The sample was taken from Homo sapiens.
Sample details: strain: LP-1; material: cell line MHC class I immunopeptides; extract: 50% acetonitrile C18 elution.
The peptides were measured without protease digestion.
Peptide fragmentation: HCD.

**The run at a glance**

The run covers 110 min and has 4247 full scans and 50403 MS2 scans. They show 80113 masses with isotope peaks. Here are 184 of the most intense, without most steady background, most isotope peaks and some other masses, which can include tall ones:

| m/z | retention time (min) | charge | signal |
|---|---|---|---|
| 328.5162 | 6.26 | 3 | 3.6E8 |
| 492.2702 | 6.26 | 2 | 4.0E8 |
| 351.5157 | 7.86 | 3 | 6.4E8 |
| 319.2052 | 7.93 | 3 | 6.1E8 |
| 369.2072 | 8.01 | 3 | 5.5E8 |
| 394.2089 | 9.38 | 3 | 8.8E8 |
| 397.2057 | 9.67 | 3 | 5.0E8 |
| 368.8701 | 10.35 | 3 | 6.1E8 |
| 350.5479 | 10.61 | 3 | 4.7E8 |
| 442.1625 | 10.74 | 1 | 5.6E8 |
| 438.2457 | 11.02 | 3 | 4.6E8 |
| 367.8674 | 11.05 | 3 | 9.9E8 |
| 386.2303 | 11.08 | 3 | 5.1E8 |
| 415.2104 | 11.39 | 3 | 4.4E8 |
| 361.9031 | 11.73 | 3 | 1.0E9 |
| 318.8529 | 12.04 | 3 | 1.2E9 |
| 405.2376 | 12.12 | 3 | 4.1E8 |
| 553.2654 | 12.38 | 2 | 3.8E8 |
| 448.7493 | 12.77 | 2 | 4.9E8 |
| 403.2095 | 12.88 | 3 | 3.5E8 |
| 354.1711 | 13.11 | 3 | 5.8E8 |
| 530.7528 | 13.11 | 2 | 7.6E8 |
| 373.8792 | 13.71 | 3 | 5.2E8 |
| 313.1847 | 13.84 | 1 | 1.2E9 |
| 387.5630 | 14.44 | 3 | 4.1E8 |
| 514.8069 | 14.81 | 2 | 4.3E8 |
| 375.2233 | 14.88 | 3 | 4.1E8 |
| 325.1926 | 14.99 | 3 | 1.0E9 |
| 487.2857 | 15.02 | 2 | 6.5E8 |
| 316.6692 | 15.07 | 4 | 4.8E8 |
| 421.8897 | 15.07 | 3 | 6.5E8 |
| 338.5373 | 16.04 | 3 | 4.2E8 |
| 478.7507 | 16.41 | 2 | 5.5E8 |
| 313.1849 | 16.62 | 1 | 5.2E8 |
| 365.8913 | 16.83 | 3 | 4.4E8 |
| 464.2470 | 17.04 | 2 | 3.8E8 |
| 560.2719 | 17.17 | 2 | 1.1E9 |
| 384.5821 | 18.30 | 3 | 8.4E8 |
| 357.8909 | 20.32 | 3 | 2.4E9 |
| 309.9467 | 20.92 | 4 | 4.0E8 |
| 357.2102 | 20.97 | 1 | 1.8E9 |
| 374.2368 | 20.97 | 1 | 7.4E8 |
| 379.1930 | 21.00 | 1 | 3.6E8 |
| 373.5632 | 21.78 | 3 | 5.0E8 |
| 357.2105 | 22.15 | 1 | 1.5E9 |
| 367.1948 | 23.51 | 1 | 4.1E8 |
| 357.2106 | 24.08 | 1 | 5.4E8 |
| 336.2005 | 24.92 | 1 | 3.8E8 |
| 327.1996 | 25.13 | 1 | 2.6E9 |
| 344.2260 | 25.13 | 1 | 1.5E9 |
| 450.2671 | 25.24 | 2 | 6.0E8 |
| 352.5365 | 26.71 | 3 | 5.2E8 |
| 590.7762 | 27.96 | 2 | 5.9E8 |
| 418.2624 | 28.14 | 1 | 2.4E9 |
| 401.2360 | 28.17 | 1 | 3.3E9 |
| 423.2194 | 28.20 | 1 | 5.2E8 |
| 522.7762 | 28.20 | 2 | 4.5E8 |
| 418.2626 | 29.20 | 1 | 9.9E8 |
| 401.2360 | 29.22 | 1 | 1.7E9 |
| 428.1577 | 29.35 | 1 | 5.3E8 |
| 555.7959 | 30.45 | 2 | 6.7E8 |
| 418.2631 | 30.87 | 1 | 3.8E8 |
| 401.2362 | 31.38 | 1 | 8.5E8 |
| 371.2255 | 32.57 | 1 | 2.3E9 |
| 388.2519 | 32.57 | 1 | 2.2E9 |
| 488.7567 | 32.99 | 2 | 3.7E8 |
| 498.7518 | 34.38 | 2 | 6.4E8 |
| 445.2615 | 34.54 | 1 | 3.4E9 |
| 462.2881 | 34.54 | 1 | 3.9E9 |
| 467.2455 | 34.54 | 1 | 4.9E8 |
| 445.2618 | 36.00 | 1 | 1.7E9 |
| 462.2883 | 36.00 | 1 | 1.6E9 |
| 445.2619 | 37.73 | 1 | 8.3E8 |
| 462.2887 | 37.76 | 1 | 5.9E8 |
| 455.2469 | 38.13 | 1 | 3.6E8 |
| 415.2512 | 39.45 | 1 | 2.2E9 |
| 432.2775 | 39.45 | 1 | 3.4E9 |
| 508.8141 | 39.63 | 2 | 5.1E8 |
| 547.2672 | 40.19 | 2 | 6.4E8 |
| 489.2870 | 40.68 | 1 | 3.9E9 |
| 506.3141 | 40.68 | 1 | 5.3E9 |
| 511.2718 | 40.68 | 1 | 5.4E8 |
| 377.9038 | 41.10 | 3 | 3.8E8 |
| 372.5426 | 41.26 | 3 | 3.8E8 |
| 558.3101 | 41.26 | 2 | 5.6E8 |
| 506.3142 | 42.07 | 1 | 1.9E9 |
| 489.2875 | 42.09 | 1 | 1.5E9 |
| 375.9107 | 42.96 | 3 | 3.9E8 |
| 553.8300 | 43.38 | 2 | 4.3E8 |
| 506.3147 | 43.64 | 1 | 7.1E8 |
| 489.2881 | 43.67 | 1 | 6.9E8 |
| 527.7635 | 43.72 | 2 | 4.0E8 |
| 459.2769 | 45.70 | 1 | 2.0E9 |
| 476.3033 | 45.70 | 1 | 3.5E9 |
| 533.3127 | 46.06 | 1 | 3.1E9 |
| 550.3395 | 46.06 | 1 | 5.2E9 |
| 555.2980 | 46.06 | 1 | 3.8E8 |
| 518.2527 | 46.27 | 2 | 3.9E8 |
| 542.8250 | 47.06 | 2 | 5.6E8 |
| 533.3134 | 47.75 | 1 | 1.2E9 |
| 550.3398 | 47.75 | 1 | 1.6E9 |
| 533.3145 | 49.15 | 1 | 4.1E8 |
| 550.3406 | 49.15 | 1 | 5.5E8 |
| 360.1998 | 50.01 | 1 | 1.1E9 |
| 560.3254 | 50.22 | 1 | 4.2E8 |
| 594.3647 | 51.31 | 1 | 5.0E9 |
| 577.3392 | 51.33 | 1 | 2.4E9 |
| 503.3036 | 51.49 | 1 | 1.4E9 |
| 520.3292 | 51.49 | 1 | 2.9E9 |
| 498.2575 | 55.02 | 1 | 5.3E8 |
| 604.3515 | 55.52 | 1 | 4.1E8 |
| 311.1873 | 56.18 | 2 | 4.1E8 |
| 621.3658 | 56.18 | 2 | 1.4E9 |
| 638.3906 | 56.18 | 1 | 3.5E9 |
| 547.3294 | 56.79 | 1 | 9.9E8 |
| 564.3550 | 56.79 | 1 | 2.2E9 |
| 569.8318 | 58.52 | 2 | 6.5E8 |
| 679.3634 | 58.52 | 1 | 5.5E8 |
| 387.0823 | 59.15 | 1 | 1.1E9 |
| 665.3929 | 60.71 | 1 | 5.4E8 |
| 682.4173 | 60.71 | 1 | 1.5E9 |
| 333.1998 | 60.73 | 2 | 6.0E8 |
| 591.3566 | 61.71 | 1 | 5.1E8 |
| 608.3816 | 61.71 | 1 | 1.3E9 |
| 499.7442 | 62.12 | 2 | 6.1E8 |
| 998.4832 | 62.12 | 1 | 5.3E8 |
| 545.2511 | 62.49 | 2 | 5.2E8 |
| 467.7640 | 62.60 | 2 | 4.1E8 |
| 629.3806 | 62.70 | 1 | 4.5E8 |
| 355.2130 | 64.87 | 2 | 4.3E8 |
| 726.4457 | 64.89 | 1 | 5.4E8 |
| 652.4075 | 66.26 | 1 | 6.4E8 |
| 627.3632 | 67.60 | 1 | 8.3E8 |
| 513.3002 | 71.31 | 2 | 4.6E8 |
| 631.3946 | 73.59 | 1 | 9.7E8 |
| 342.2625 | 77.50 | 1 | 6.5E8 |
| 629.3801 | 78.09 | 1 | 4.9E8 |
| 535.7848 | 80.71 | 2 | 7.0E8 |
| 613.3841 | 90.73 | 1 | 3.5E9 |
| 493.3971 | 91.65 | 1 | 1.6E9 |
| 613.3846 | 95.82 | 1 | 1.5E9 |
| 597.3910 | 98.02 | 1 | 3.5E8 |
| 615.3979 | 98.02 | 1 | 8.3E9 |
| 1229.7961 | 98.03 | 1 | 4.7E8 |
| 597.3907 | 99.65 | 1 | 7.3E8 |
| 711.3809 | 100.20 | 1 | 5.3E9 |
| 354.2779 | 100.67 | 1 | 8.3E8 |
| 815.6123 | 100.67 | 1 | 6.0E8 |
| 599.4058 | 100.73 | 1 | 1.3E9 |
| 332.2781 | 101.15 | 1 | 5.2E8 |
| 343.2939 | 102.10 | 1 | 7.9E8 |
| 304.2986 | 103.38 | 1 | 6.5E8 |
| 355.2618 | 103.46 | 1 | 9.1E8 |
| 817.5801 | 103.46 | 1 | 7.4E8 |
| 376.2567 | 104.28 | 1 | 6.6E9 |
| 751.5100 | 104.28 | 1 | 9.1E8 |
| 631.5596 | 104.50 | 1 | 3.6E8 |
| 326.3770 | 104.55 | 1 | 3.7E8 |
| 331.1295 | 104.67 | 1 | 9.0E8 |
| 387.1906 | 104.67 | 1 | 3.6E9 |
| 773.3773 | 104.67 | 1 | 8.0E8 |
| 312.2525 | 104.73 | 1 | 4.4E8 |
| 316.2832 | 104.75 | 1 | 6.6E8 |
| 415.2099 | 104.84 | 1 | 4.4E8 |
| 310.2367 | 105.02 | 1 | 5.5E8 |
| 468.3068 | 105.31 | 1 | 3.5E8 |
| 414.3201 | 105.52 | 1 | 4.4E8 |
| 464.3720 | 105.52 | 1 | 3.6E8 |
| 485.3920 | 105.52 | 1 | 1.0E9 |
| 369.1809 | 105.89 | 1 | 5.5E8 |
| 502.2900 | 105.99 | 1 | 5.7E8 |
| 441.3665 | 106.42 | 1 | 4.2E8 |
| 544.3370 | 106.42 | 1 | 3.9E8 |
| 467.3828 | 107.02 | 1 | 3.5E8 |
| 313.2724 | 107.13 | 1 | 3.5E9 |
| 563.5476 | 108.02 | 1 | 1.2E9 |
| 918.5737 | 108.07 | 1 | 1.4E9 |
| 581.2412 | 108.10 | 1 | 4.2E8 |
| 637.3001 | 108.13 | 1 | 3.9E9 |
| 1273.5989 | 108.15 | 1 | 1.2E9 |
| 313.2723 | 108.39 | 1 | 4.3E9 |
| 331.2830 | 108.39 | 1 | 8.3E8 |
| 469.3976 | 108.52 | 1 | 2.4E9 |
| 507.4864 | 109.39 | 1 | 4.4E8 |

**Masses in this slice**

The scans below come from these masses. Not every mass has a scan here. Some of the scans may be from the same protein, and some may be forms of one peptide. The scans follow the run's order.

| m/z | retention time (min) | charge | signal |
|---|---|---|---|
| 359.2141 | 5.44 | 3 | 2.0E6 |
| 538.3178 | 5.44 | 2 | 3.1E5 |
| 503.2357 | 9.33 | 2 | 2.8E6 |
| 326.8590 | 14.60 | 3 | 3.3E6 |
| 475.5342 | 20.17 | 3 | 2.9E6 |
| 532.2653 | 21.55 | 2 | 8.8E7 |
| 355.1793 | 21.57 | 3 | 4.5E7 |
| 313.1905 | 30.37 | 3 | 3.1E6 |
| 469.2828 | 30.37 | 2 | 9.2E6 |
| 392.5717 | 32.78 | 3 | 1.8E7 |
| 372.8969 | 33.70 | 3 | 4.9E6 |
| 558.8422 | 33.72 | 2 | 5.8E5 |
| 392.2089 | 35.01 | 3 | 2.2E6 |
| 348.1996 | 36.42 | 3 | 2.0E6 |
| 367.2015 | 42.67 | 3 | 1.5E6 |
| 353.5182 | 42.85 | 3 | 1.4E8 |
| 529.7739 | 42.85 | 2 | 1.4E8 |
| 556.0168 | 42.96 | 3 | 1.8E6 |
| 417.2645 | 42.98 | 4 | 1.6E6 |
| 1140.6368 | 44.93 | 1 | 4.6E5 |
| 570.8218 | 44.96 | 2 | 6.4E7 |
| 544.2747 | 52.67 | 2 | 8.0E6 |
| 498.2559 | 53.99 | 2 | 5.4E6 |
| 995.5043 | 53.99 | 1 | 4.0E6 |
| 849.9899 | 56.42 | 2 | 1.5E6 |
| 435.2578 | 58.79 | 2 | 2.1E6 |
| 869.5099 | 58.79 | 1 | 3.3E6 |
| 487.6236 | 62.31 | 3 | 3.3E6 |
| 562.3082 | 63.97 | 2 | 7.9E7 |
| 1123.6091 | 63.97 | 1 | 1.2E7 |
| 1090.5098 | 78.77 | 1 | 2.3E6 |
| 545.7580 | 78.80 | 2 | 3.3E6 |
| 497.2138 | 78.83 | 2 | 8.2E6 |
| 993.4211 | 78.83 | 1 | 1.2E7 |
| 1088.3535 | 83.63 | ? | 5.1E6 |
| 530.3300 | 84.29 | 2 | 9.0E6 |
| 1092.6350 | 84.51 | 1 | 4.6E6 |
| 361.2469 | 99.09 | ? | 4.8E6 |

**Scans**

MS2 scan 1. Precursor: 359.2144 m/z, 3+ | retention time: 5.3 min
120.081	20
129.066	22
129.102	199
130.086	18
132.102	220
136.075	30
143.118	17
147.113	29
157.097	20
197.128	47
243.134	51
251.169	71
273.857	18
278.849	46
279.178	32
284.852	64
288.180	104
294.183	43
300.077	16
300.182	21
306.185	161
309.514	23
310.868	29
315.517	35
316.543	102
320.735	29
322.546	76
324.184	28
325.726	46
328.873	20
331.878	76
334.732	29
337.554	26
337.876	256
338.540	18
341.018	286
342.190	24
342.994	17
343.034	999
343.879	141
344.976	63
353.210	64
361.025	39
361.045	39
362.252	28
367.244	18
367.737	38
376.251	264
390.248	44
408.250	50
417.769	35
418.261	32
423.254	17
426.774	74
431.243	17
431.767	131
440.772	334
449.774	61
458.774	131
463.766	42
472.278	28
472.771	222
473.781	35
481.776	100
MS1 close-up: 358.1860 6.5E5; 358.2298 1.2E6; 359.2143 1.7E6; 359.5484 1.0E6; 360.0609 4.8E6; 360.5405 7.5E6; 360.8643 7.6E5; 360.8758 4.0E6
What each peak is: 132.102 = y1 +L | 157.097 = b2 +GV | 334.732 = b6 2+ | 408.250 = b7 2+ +M[Oxidation] | 472.771 = b8 2+ +E | 243.134 = y2-H2O | 325.726 = b6-H2O 2+ | 463.766 = b8-H2O 2+ | 129.102 = a2 | 353.210 = precursor-H2O 3+
Leading candidate: GVRKKVM[Oxidation]EL
Assignment confidence: 0.95

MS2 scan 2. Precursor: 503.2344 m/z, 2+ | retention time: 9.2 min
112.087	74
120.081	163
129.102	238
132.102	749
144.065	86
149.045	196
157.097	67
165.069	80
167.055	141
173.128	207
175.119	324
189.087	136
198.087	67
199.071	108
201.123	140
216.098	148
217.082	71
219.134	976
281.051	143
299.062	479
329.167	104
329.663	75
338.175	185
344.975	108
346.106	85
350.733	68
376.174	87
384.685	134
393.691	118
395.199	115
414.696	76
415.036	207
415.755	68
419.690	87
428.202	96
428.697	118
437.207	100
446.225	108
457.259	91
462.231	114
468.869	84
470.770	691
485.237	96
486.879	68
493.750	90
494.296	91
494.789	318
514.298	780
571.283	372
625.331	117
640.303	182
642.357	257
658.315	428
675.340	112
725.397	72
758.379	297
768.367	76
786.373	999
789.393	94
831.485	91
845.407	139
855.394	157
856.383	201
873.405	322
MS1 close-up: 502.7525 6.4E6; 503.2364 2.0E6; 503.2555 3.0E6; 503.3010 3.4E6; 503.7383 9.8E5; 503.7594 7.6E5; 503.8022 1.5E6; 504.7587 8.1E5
What each peak is: 175.119 = y1 +R | 514.298 = y4 +PIE | 642.357 = y5 +Q | 789.393 = y6 +M[Oxidation] | 395.199 = y6 2+ | 217.082 = b2 +DT | 625.331 = y5-NH3 | 725.397 = y6-CH4SO | 873.405 = y7-NH3 | 437.207 = y7-NH3 2+ | 199.071 = b2-H2O | 346.106 = b3-H2O | 189.087 = a2 | 112.087 = imm R-NH3
Leading candidate: DTM[Oxidation]QPIER
Assignment confidence: 0.95

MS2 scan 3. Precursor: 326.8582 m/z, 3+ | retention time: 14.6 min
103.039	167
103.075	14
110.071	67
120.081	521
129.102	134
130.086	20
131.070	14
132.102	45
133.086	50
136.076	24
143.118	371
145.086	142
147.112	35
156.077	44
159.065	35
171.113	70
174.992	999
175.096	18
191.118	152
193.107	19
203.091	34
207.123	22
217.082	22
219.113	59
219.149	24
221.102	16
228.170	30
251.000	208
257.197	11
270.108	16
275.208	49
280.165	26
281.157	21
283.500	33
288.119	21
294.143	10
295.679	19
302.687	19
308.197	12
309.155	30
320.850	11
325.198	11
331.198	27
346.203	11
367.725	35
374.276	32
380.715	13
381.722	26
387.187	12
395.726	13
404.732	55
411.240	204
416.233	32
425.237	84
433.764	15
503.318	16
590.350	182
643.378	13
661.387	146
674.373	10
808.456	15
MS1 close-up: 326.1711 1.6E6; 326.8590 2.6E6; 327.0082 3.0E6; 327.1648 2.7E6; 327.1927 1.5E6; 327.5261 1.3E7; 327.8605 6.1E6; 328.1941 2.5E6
What each peak is: 147.112 = y1 +K | 275.208 = y2 +K | 374.276 = y3 +V | 503.318 = y4 +E | 590.350 = y5 +S | 295.679 = y5 2+ | 661.387 = y6 +A | 331.198 = y6 2+ | 808.456 = y7 +F | 404.732 = y7 2+ | 171.113 = b2 +AV | 129.102 = y1-H2O | 130.086 = y1-NH3 | 257.197 = y2-H2O | 643.378 = y6-H2O | 395.726 = y7-H2O 2+ | 143.118 = a2 | 270.108 = int(ASE-H2O) | 288.119 = int(ASE) | 387.187 = int(ASEV) | 120.081 = imm F
Leading candidate: AVFASEVKK
Assignment confidence: 0.99

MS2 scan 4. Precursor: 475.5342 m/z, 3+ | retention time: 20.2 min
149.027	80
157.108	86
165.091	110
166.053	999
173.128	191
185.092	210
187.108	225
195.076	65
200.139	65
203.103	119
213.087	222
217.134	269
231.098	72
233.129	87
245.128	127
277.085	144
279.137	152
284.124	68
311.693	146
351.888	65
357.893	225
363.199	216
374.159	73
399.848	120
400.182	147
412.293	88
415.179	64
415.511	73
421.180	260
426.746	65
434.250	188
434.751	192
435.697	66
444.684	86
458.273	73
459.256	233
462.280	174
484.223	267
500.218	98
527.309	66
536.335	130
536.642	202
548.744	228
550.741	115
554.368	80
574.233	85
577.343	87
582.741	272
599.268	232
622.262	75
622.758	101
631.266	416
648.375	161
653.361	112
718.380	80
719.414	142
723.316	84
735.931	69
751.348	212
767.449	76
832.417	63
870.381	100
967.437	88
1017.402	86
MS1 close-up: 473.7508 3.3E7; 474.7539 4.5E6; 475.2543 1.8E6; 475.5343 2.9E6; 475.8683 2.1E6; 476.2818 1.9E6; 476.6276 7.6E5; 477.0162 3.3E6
What each peak is: 166.053 = y1 +M[Oxidation] | 444.684 = y7 2+ | 1017.402 = y8 +E | 582.741 = y9 2+ +F | 631.266 = y10 2+ +P | 421.180 = y10 3+ | 231.098 = y2-CH4SO | 277.085 = y2-H2O | 550.741 = y9-CH4SO 2+ | 599.268 = y10-CH4SO 2+ | 622.262 = y10-H2O 2+ | 622.758 = y10-NH3 2+ | 233.129 = a2
Leading candidate: YPFEARNHDEM[Oxidation]
Assignment confidence: 0.99

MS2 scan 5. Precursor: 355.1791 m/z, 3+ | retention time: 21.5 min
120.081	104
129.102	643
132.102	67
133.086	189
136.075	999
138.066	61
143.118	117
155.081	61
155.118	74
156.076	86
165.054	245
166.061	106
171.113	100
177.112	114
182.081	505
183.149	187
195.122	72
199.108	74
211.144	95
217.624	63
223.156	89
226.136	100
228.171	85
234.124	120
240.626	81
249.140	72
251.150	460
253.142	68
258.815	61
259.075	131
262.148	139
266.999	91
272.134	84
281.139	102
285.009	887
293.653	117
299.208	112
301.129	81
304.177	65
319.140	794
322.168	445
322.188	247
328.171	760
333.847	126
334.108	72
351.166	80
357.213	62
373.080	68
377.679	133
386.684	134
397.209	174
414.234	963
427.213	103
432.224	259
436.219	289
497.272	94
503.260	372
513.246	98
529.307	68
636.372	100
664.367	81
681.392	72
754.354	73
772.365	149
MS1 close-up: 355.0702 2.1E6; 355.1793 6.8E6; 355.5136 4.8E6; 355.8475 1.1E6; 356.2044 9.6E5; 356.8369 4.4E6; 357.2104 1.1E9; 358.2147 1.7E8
What each peak is: 182.081 = y1 +Y | 319.140 = y2 +H | 432.224 = y3 +L | 503.260 = y4 +A | 228.171 = b2 +KV | 299.208 = b3 +A | 414.234 = b4 +D | 281.139 = b5 2+ +M[Oxidation] | 301.129 = y2-H2O | 772.365 = y7-CH4SO | 211.144 = b2-NH3 | 397.209 = b4-NH3 | 199.108 = b4-NH3 2+ | 497.272 = b5-CH4SO | 272.134 = b5-H2O 2+ | 681.392 = b7-CH4SO | 333.847 = precursor-CH4SO 3+ | 322.188 = int(ALH) | 334.108 = int(ADM[Oxidation]) | 136.075 = imm Y
Leading candidate: KVADM[Oxidation]ALHY
Assignment confidence: 0.99

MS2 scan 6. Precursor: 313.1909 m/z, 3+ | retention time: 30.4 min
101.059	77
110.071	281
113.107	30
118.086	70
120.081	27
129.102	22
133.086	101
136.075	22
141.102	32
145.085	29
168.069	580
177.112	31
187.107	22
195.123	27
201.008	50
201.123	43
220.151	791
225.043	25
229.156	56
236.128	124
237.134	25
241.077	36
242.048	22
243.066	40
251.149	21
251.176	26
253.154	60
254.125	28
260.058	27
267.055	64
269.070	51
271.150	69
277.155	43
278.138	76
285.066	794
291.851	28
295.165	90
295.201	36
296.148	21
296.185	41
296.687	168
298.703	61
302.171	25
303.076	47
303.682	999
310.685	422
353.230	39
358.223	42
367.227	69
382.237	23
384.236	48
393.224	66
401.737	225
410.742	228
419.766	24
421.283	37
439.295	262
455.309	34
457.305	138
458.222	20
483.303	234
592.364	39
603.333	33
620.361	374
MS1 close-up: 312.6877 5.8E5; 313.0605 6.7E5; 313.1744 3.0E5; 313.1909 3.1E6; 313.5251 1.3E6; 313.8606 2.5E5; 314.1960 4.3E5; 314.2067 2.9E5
What each peak is: 118.086 = y1 +V | 271.150 = b2 +NR | 384.236 = b3 +I | 483.303 = b4 +V | 620.361 = b5 +H | 310.685 = b5 2+ | 367.227 = b6 2+ +I | 410.742 = b7 2+ +S | 187.107 = y2-H2O | 254.125 = b2-NH3 | 603.333 = b5-NH3 | 302.171 = b5-NH3 2+ | 358.223 = b6-H2O 2+ | 401.737 = b7-H2O 2+ | 455.309 = a4 | 592.364 = a5 | 110.071 = imm H
Leading candidate: NRIVHISV
Assignment confidence: 0.99

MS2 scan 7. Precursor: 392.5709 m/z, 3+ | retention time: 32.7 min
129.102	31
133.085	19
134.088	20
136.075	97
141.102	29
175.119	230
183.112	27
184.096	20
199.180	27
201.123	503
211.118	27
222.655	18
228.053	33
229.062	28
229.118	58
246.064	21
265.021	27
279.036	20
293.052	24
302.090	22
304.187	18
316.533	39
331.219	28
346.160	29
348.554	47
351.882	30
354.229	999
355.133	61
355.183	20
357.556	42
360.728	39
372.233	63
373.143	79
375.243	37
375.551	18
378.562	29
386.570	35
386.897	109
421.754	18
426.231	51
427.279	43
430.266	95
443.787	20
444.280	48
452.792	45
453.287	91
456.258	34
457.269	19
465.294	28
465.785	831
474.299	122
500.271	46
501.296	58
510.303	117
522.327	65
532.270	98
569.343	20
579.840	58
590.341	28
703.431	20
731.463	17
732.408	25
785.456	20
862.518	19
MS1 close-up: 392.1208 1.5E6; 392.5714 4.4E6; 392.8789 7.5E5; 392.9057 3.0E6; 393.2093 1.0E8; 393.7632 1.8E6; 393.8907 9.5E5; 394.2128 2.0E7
What each peak is: 175.119 = y1 +R | 331.219 = y2 +R | 222.655 = y3 2+ +I | 304.187 = y4 2+ +Y | 360.728 = y5 2+ +I | 474.299 = y7 2+ +AR | 316.533 = y7 3+ | 354.229 = y8 3+ +L | 229.118 = b2 +DL | 456.258 = b4 +AR | 569.343 = b5 +I | 732.408 = b6 +Y | 501.296 = b8 2+ +IR | 427.279 = y3-NH3 | 590.341 = y4-NH3 | 703.431 = y5-NH3 | 430.266 = y6-NH3 2+ | 465.785 = y7-NH3 2+ | 522.327 = y8-NH3 2+ | 201.123 = a2 | 386.570 = precursor-H2O 3+ | 386.897 = precursor-NH3 3+ | 136.075 = imm Y
Leading candidate: DLARIYIRR
Assignment confidence: 0.99

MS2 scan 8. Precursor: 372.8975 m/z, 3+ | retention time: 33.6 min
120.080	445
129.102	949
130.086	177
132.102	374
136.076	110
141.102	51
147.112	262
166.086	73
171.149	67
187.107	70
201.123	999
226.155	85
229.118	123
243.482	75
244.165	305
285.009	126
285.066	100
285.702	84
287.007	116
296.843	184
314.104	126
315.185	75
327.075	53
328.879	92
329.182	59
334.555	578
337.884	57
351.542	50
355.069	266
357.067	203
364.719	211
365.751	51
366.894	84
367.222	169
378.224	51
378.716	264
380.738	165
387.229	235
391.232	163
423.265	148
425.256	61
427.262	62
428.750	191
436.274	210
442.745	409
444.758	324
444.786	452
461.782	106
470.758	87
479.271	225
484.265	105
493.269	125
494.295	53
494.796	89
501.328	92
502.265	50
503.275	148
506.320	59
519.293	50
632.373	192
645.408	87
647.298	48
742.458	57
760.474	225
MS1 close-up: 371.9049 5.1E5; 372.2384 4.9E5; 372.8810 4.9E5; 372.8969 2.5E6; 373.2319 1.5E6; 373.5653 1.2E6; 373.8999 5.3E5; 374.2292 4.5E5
What each peak is: 147.112 = y1 +K | 244.165 = y2 +P | 391.232 = y3 +F | 519.293 = y4 +Q | 632.373 = y5 +I | 760.474 = y6 +K | 380.738 = y6 2+ | 444.786 = y7 2+ +K | 501.328 = y8 2+ +L | 334.555 = y8 3+ | 229.118 = b2 +DL | 129.102 = y1-H2O | 130.086 = y1-NH3 | 226.155 = y2-H2O | 502.265 = y4-NH3 | 436.274 = y7-NH3 2+ | 428.750 = b7-NH3 2+ | 201.123 = a2 | 366.894 = precursor-H2O 3+ | 367.222 = precursor-NH3 3+ | 120.080 = imm F
Leading candidate: DLKKIQFPK
Assignment confidence: 0.99

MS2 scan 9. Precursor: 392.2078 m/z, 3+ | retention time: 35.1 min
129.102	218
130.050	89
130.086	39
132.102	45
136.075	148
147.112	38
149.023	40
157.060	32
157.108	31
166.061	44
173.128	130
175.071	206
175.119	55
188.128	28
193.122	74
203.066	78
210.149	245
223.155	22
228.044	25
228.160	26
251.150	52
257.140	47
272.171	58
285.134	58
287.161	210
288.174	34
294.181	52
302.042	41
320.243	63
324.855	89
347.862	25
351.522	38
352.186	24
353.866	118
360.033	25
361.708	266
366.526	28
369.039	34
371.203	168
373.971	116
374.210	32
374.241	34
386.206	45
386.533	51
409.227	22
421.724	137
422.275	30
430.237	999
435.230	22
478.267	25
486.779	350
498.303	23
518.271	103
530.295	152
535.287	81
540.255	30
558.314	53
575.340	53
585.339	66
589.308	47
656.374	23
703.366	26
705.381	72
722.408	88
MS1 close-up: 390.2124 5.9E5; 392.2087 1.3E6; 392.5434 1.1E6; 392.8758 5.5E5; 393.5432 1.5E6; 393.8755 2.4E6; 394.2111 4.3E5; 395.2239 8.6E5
What each peak is: 175.119 = y1 +R | 272.171 = y2 +P | 575.340 = y4 +FR | 288.174 = y4 2+ | 722.408 = y5 +F | 361.708 = y5 2+ | 430.237 = y6 2+ +H | 287.161 = y6 3+ | 486.779 = y7 2+ +I | 324.855 = y7 3+ | 530.295 = y8 2+ +S | 353.866 = y8 3+ | 203.066 = b2 +DS | 157.108 = y1-H2O | 558.314 = y4-NH3 | 705.381 = y5-NH3 | 421.724 = y6-NH3 2+ | 478.267 = y7-NH3 2+ | 175.071 = a2 | 386.206 = precursor-H2O 3+ | 386.533 = precursor-NH3 3+ | 223.155 = int(IH-CO) | 251.150 = int(IH) | 257.140 = int(HF-CO) | 285.134 = int(HF)
Leading candidate: DSIHFFRPR
Assignment confidence: 0.99

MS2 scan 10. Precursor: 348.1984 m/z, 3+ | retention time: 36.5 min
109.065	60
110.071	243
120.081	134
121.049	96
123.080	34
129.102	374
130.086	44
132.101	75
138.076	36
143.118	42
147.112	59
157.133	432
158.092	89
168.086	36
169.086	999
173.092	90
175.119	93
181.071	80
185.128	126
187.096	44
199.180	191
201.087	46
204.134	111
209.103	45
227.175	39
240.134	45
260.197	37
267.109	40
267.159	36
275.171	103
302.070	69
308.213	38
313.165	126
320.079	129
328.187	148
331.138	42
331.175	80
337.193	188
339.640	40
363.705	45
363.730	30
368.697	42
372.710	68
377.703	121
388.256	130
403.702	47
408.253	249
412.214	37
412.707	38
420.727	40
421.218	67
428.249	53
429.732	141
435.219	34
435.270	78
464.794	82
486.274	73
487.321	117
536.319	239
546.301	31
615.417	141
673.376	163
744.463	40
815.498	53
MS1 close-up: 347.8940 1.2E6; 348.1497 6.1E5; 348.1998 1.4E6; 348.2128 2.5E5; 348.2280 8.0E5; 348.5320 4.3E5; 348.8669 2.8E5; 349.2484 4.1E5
What each peak is: 175.119 = y1 +R | 435.270 = y3 +FL | 536.319 = y4 +T | 673.376 = y5 +H | 337.193 = y5 2+ | 372.710 = y6 2+ +A | 429.732 = y7 2+ +N | 486.274 = y8 2+ +L | 185.128 = b2 +AL | 158.092 = y1-NH3 | 328.187 = y5-H2O 2+ | 363.705 = y6-H2O 2+ | 420.727 = y7-H2O 2+ | 421.218 = y7-NH3 2+ | 157.133 = a2 | 110.071 = imm H | 120.081 = imm F
Leading candidate: ALNAHTFLR
Assignment confidence: 0.99

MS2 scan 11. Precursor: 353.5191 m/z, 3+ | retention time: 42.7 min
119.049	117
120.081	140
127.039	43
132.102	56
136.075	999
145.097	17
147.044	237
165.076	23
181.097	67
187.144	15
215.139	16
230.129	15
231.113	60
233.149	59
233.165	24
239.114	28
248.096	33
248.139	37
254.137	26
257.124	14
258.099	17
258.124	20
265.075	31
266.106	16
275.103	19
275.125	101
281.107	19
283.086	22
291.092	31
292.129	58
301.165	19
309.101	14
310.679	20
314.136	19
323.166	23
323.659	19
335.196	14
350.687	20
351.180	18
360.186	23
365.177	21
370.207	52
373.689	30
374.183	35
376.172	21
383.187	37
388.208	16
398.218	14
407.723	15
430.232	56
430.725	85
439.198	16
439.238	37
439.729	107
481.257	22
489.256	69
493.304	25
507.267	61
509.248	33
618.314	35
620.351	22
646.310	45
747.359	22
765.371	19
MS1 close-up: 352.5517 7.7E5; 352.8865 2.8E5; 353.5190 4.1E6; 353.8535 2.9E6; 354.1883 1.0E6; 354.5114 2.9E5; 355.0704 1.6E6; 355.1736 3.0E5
What each peak is: 132.102 = y1 +L | 233.149 = y2 +T | 370.207 = y3 +H | 507.267 = y4 +H | 254.137 = y4 2+ | 620.351 = y5 +L | 310.679 = y5 2+ | 292.129 = b2 +YQ | 439.198 = b3 +F | 215.139 = y2-H2O | 489.256 = y4-H2O | 439.238 = y7-H2O 2+ | 439.729 = y7-NH3 2+ | 275.103 = b2-NH3 | 239.114 = int(HT) | 275.125 = int(HH) | 376.172 = int(HHT) | 388.208 = int(LHH) | 398.218 = int(FLH) | 120.081 = imm F | 136.075 = imm Y
Leading candidate: YQFLHHTL
Assignment confidence: 0.99

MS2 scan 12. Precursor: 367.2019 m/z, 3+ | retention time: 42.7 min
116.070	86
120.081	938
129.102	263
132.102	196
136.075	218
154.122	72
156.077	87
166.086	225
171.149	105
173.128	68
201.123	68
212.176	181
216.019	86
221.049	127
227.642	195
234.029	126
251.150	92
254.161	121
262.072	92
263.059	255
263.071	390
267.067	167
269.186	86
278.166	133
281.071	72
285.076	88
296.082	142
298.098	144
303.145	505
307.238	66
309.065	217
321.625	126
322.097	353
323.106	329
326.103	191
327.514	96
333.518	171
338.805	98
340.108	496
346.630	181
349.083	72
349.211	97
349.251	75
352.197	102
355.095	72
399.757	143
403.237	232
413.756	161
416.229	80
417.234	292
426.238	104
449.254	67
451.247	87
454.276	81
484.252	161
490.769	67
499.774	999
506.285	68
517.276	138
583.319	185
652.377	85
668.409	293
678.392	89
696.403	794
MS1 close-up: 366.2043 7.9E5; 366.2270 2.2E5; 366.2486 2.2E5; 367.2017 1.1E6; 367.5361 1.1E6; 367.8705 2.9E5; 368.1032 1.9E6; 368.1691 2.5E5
What each peak is: 166.086 = y1 +F | 303.145 = y2 +H | 416.229 = y3 +L | 517.276 = y4 +T | 451.247 = y7 2+ +REV | 499.774 = y8 2+ +P | 333.518 = y8 3+ | 484.252 = b4 | 583.319 = b5 +V | 490.769 = y8-H2O 2+ | 352.197 = int(TLH) | 696.403 = int(PREVTL) | 120.081 = imm F
Leading candidate: TPREVTLHF
Assignment confidence: 0.99

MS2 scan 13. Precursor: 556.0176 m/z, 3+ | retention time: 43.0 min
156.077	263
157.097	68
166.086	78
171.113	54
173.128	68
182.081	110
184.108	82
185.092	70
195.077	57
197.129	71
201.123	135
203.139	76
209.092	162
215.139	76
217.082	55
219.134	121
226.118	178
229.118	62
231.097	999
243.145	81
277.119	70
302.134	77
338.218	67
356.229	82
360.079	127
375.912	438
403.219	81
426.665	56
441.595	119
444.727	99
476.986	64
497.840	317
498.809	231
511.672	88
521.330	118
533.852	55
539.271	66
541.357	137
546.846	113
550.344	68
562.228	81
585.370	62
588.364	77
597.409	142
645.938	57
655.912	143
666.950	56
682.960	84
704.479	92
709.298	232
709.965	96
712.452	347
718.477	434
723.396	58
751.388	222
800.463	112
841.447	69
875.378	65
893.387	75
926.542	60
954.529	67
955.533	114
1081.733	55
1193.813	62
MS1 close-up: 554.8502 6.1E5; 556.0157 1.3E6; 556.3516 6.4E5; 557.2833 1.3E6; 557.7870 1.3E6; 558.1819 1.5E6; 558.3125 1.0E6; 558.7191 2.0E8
What each peak is: 231.097 = y2 +PD | 302.134 = y3 +A | 655.912 = y12 2+ | 712.452 = y13 2+ +I | 243.145 = b2 +NK | 356.229 = b3 +I | 682.960 = b12 2+ | 718.477 = b13 2+ +A | 226.118 = b2-NH3 | 338.218 = b3-H2O | 709.965 = b13-NH3 2+ | 550.344 = precursor-NH3 3+
Leading candidate: NKILRILKSKGLAPD
Assignment confidence: 0.90

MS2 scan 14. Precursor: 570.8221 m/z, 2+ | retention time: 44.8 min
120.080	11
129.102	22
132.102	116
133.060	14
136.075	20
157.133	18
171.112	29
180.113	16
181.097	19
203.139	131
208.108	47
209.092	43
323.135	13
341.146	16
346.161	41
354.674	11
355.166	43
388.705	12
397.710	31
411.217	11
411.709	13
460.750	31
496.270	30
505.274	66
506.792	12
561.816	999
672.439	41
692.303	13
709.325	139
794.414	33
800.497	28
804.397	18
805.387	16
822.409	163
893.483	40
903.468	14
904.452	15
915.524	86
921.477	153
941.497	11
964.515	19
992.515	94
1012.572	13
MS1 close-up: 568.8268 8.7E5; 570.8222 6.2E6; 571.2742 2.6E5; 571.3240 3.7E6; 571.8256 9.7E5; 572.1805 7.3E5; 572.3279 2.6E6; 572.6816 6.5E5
What each peak is: 132.102 = y1 +L | 203.139 = y2 +A | 672.439 = y6 | 800.497 = y7 +Q | 915.524 = y8 +D | 1012.572 = y9 +P | 506.792 = y9 2+ | 341.146 = b3 +QPD | 505.274 = b9 2+ | 208.108 = b2-H2O | 209.092 = b2-NH3 | 323.135 = b3-H2O | 709.325 = b6-NH3 | 354.674 = b6-H2O 2+ | 355.166 = b6-NH3 2+ | 822.409 = b7-NH3 | 411.217 = b7-H2O 2+ | 411.709 = b7-NH3 2+ | 921.477 = b8-NH3 | 460.750 = b8-H2O 2+ | 992.515 = b9-NH3 | 496.270 = b9-H2O 2+ | 561.816 = precursor-H2O 2+ | 171.112 = int(VA)
Leading candidate: QPDQTRIVAL
Assignment confidence: 0.99

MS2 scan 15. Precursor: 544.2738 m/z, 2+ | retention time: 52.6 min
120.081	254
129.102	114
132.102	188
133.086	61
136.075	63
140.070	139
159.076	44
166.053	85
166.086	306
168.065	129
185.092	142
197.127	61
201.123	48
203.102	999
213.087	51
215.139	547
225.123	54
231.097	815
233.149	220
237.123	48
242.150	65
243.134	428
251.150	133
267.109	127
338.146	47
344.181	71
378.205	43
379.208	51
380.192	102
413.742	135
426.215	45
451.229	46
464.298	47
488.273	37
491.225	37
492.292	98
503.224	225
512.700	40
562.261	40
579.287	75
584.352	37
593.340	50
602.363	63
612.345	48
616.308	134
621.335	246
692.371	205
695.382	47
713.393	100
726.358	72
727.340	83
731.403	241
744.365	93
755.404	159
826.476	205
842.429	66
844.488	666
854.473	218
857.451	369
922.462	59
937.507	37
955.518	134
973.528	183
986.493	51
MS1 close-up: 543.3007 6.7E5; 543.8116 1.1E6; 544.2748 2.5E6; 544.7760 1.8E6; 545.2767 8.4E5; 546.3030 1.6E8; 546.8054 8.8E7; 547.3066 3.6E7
What each peak is: 166.086 = y1 +F | 237.123 = y2 +A | 503.224 = y4 +HE | 616.308 = y5 +L | 744.365 = y6 +Q | 857.451 = y7 +L | 986.493 = y8 +E | 231.097 = b2 +TE | 344.181 = b3 +L | 426.215 = b7 2+ | 922.462 = b8 +A | 726.358 = y6-H2O | 727.340 = y6-NH3 | 213.087 = b2-H2O | 203.102 = a2 | 338.146 = int(HEA) | 379.208 = int(QLH) | 380.192 = int(LHE) | 451.229 = int(LHEA) | 492.292 = int(LQLH) | 120.081 = imm F
Leading candidate: TELQLHEAF
Assignment confidence: 0.99

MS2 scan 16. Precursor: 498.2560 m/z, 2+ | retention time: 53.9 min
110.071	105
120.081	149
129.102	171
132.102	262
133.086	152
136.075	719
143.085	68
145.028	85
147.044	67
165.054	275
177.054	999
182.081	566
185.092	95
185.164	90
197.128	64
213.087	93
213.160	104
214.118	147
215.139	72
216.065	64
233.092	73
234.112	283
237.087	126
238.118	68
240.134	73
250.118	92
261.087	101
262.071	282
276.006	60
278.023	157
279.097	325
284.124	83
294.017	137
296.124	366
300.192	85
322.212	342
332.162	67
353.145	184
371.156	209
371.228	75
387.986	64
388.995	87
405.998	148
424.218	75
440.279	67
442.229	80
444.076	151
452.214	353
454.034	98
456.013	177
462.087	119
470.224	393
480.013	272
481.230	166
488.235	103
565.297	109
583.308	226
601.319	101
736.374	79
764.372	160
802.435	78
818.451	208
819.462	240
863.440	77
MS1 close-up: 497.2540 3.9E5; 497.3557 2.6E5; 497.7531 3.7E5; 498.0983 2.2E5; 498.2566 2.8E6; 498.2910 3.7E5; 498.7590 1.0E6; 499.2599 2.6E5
What each peak is: 182.081 = y1 +Y | 296.124 = y2 +N | 488.235 = b5 | 601.319 = b6 +L | 279.097 = y2-NH3 | 213.087 = b2-H2O | 284.124 = b3-H2O | 371.156 = b4-H2O | 470.224 = b5-H2O | 583.308 = b6-H2O | 300.192 = int(SVL) | 371.228 = int(ASVL) | 136.075 = imm Y
Leading candidate: ETASVLVNY
Assignment confidence: 0.99

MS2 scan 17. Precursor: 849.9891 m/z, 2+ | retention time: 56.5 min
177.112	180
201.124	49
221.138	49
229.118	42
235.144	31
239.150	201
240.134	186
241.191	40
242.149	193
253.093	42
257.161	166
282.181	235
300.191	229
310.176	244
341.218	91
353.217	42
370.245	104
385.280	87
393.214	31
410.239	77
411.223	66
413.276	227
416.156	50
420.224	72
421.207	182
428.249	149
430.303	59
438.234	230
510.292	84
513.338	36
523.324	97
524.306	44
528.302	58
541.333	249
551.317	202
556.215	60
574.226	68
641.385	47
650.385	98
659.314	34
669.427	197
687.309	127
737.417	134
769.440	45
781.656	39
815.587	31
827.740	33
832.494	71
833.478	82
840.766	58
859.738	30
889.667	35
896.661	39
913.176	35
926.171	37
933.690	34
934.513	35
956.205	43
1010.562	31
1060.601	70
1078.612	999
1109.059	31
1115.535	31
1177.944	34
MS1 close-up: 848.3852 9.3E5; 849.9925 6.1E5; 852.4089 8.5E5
What each peak is: nothing assigned
Leading candidate: no reliable match

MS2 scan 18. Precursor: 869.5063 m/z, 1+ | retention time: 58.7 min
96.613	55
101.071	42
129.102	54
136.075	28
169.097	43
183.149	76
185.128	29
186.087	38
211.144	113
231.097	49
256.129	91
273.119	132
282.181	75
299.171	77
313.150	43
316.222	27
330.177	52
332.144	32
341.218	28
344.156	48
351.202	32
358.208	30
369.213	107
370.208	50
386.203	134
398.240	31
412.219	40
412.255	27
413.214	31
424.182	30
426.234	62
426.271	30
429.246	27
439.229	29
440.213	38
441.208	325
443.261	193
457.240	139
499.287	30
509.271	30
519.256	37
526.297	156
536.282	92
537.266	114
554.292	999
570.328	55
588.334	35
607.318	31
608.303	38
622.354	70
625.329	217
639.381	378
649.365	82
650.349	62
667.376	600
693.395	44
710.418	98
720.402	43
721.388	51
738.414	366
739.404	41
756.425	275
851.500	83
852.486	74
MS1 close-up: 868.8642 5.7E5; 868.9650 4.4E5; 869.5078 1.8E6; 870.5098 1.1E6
What each peak is: 316.222 = y3 +IAL | 588.334 = y6 +SGQ | 756.425 = y8 +PA | 211.144 = b2 +LP | 282.181 = b3 +A | 369.213 = b4 +S | 426.234 = b5 +G | 554.292 = b6 +Q | 667.376 = b7 +I | 738.414 = b8 +A | 185.128 = y2-H2O | 426.271 = y4-H2O | 570.328 = y6-H2O | 739.404 = y8-NH3 | 351.202 = b4-H2O | 536.282 = b6-H2O | 537.266 = b6-NH3 | 649.365 = b7-H2O | 650.349 = b7-NH3 | 720.402 = b8-H2O | 721.388 = b8-NH3 | 183.149 = a2 | 341.218 = a4 | 398.240 = a5 | 526.297 = a6 | 639.381 = a7 | 710.418 = a8 | 851.500 = precursor-H2O | 852.486 = precursor-NH3 | 169.097 = int(PA) | 186.087 = int(GQ) | 256.129 = int(PAS) | 273.119 = int(SGQ) | 299.171 = int(GQI) | 313.150 = int(PASG) | 344.156 = int(ASGQ) | 370.208 = int(GQIA) | 386.203 = int(SGQI) | 441.208 = int(PASGQ) | 101.071 = imm Q
Leading candidate: LPASGQIAL
Assignment confidence: 0.99

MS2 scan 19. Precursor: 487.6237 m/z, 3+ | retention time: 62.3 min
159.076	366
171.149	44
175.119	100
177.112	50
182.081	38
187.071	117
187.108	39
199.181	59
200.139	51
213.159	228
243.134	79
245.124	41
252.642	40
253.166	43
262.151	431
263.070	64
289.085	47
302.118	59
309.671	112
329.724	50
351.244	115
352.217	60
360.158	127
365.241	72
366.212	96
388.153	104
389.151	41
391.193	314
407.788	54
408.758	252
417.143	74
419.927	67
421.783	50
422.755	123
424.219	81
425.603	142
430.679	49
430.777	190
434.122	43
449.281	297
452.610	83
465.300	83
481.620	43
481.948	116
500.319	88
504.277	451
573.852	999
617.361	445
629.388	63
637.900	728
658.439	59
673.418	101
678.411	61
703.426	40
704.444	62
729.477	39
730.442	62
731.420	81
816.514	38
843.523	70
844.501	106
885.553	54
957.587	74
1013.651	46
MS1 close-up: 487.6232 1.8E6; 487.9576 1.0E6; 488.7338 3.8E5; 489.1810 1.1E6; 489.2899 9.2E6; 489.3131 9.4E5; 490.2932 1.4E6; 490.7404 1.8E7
What each peak is: 175.119 = y1 +R | 262.151 = y2 +S | 391.193 = y3 +E | 504.277 = y4 +I | 252.642 = y4 2+ | 617.361 = y5 +L | 730.442 = y6 +I | 843.523 = y7 +L | 500.319 = y8 2+ +R | 573.852 = y9 2+ +F | 637.900 = y10 2+ +K | 425.603 = y10 3+ | 673.418 = y11 2+ +A | 449.281 = y11 3+ | 187.071 = b2 +DA | 309.671 = b5 2+ +KFR | 731.420 = b6 +L | 366.212 = b6 2+ | 844.501 = b7 +I | 422.755 = b7 2+ | 957.587 = b8 +L | 245.124 = y2-NH3 | 629.388 = y10-NH3 2+ | 159.076 = a2 | 703.426 = a6 | 481.620 = precursor-H2O 3+ | 481.948 = precursor-NH3 3+ | 200.139 = int(AK) | 243.134 = int(IE)
Leading candidate: DAKFRLILIESR
Assignment confidence: 0.99

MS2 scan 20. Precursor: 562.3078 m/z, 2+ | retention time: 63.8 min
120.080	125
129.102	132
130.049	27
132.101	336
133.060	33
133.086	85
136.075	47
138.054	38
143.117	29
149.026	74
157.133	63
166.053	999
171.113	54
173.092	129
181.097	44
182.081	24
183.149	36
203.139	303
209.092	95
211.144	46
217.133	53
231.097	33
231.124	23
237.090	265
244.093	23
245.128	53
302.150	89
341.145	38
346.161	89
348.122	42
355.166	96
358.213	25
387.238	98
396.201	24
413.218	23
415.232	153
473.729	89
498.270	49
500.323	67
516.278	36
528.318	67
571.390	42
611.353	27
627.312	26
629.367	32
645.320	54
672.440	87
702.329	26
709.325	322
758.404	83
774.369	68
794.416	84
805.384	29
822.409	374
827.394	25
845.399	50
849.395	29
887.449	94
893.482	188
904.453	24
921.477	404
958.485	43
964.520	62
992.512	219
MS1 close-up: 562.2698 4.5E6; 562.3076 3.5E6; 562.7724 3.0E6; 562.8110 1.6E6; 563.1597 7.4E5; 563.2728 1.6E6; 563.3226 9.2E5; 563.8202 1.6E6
Against scan 14, this peptide measures about 17.03 Da lighter. Recurring here: that scan's y1, y2 and y6.
What each peak is: 132.101 = y1 +L | 203.139 = y2 +A | 571.390 = y5 +RIV | 672.440 = y6 +T | 209.092 = b2 +[Gln->pyro-Glu]-QP | 709.325 = b6 | 355.166 = b6 2+ | 822.409 = b7 +I | 921.477 = b8 +V | 992.512 = b9 +A | 346.161 = b6-H2O 2+ | 805.384 = b7-NH3 | 904.453 = b8-NH3 | 181.097 = a2 | 794.416 = a7 | 893.482 = a8 | 964.520 = a9 | 341.145 = int(PDQ)
Leading candidate: [Gln->pyro-Glu]-QPDQTRIVAL
Assignment confidence: 0.99

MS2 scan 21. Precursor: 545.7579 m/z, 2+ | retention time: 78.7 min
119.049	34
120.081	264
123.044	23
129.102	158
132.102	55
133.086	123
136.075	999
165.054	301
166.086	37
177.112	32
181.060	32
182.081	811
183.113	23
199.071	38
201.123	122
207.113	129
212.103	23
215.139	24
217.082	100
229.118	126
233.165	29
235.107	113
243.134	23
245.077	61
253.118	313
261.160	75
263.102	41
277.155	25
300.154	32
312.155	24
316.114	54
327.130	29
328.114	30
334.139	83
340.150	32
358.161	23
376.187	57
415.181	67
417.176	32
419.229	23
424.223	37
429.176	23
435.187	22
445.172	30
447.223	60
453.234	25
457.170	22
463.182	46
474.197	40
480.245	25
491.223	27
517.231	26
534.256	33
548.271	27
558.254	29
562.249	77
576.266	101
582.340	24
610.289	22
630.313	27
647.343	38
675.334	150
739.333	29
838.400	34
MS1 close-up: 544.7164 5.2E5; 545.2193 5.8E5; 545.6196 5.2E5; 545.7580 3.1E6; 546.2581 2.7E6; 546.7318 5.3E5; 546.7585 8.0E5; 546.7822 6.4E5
What each peak is: 182.081 = y1 +Y | 253.118 = y2 +A | 229.118 = b2 +VE | 300.154 = b3 +A | 415.181 = b4 +D | 562.249 = b5 +F | 675.334 = b6 +L | 838.400 = b7 +Y | 235.107 = y2-H2O | 201.123 = a2 | 534.256 = a5 | 647.343 = a6 | 233.165 = int(FL-CO) | 261.160 = int(FL) | 263.102 = int(DF) | 277.155 = int(LY) | 316.114 = int(EAD) | 334.139 = int(ADF) | 376.187 = int(DFL) | 424.223 = int(FLY) | 447.223 = int(ADFL) | 463.182 = int(EADF) | 120.081 = imm F | 136.075 = imm Y
Leading candidate: VEADFLYAY
Assignment confidence: 0.99

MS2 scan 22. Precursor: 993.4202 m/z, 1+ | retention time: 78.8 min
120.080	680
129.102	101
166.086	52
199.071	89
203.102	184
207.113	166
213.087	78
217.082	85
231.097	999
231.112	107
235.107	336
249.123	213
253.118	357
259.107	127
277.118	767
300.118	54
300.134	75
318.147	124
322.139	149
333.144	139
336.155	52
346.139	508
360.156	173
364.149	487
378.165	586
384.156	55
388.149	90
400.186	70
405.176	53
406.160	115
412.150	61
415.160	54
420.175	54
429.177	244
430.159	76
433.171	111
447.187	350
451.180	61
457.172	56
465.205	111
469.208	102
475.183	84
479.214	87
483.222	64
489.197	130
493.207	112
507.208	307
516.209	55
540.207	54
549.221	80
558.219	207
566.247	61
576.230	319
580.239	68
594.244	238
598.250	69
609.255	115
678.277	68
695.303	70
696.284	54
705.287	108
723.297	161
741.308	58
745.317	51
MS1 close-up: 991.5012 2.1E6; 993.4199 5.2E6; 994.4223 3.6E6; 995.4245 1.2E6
What each peak is: 166.086 = y1 +F | 253.118 = y2 +S | 400.186 = y3 +F | 231.097 = b2 +TE | 378.165 = b3 +F | 507.208 = b4 +E | 594.244 = b5 +S | 741.308 = b6 +F | 235.107 = y2-H2O | 469.208 = y4-H2O | 598.250 = y5-H2O | 745.317 = y6-H2O | 489.197 = b4-H2O | 576.230 = b5-H2O | 723.297 = b6-H2O | 203.102 = a2 | 479.214 = a4 | 566.247 = a5 | 322.139 = int(SFS) | 346.139 = int(FES-H2O) | 364.149 = int(FES) | 388.149 = int(EFE-H2O) | 406.160 = int(EFE) | 451.180 = int(ESFS) | 120.080 = imm F
Leading candidate: TEFESFSF
Assignment confidence: 0.99

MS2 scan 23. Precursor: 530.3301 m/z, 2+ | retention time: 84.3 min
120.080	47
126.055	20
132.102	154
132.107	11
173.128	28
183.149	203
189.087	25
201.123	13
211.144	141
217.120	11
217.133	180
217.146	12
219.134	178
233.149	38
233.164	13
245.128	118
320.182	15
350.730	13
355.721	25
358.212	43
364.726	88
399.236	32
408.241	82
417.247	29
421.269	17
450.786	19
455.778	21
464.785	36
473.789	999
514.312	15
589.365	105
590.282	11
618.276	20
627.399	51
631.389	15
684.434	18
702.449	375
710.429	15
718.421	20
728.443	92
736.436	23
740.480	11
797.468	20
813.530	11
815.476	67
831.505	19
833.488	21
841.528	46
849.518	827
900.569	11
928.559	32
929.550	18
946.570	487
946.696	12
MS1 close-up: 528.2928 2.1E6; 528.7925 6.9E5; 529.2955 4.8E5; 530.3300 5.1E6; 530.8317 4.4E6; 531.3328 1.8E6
What each peak is: 132.102 = y1 +L | 219.134 = y2 +S | 320.182 = y3 +T | 589.365 = y5 +RI | 702.449 = y6 +L | 849.518 = y7 +F | 946.570 = y8 +P | 473.789 = y8 2+ | 211.144 = b2 +LP | 358.212 = b3 +F | 627.399 = b5 +LR | 740.480 = b6 +I | 841.528 = b7 +T | 421.269 = b7 2+ | 928.559 = b8 +S | 464.785 = b8 2+ | 201.123 = y2-H2O | 684.434 = y6-H2O | 831.505 = y7-H2O | 929.550 = y8-NH3 | 455.778 = b8-H2O 2+ | 183.149 = a2 | 813.530 = a7 | 900.569 = a8 | 189.087 = int(TS) | 217.133 = int(PF-CO) | 245.128 = int(PF) | 514.312 = int(PFLR) | 728.443 = int(PFLRIT) | 120.080 = imm F
Leading candidate: LPFLRITSL
Assignment confidence: 0.99

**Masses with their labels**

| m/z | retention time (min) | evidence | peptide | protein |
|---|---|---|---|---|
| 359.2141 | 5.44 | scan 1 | GVRKKVM[Oxidation]EL | ECPAS |
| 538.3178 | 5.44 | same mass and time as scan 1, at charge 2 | GVRKKVM[Oxidation]EL | ECPAS |
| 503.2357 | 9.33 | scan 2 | DTM[Oxidation]QPIER | ITSN2 |
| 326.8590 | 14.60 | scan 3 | AVFASEVKK | FBL |
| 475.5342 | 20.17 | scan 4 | YPFEARNHDEM[Oxidation] | ITSN2 |
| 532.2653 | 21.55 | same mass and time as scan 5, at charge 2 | KVADM[Oxidation]ALHY | CCT8 |
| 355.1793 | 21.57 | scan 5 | KVADM[Oxidation]ALHY | CCT8 |
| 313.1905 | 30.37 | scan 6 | NRIVHISV | UBR3 |
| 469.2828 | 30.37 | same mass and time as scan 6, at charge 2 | NRIVHISV | UBR3 |
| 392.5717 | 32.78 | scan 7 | DLARIYIRR | PCMTD1 |
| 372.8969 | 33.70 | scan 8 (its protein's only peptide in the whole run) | DLKKIQFPK | KAT5 (rests on one peptide) |
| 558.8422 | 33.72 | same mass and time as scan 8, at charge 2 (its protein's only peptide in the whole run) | DLKKIQFPK | KAT5 (rests on one peptide) |
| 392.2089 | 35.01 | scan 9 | DSIHFFRPR | CREBBP |
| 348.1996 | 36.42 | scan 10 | ALNAHTFLR | FBL (or a close relative) |
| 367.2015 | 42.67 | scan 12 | TPREVTLHF | PTPN7 |
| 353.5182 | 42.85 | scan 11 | YQFLHHTL | PTPN7 |
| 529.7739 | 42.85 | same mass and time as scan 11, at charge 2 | YQFLHHTL | PTPN7 |
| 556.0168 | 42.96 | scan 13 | NKILRILKSKGLAPD | RPS13 |
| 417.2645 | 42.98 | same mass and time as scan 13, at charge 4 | NKILRILKSKGLAPD | RPS13 |
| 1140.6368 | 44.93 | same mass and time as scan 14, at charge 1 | QPDQTRIVAL | FBL |
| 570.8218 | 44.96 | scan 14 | QPDQTRIVAL | FBL |
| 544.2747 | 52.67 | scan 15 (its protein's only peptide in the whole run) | TELQLHEAF | ZBTB48 (rests on one peptide) |
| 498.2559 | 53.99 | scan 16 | ETASVLVNY | ITSN2 |
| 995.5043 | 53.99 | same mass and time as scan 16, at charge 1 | ETASVLVNY | ITSN2 |
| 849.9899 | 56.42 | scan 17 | unknown | - |
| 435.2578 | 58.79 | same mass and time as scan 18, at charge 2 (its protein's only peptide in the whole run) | LPASGQIAL | EXOSC4 (rests on one peptide) |
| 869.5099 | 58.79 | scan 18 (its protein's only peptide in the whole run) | LPASGQIAL | EXOSC4 (rests on one peptide) |
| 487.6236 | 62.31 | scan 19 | DAKFRLILIESR | RPS13 |
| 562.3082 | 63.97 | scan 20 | [Gln->pyro-Glu]-QPDQTRIVAL | FBL |
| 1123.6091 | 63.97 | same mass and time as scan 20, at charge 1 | [Gln->pyro-Glu]-QPDQTRIVAL | FBL |
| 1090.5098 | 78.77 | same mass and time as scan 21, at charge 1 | VEADFLYAY | CASP3 |
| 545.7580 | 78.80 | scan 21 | VEADFLYAY | CASP3 |
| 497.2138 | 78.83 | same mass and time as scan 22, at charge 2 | TEFESFSF | CASP3 |
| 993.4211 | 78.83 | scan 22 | TEFESFSF | CASP3 |
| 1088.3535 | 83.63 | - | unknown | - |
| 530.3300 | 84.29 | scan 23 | LPFLRITSL | UBR3 |
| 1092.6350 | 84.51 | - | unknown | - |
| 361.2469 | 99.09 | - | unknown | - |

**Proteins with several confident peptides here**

- Scans 2, 4 and 16: 3 peptides of Intersectin-2 (ITSN2, Q9NZM3). These scans cover residues 754-762, 766-776 and 1201-1208 of its 1697 residues.
- Scans 3, 10, 14 and 20: 3 peptides of rRNA 2'-O-methyltransferase fibrillarin (FBL, P22087). These scans cover residues 239-255 and 277-285 of its 321 residues. 1 of the peptides could also come from a close relative.
- Scans 6 and 23: 2 peptides of E3 ubiquitin-protein ligase UBR3 (UBR3, Q6ZT12). These scans cover residues 441-448 and 1651-1659 of its 1888 residues.
- Scans 11 and 12: 2 peptides of Tyrosine-protein phosphatase non-receptor type 7 (PTPN7, P35236). These scans cover residues 66-74 and 340-347 of its 360 residues.
- Scans 13 and 19: 2 peptides of Small ribosomal subunit protein uS15 (RPS13, P62277). These scans cover residues 69-83 and 110-121 of its 151 residues.
- Scans 21 and 22: 2 peptides of Caspase-3 (CASP3, P42574). These scans cover residues 189-197 and 245-252 of its 277 residues.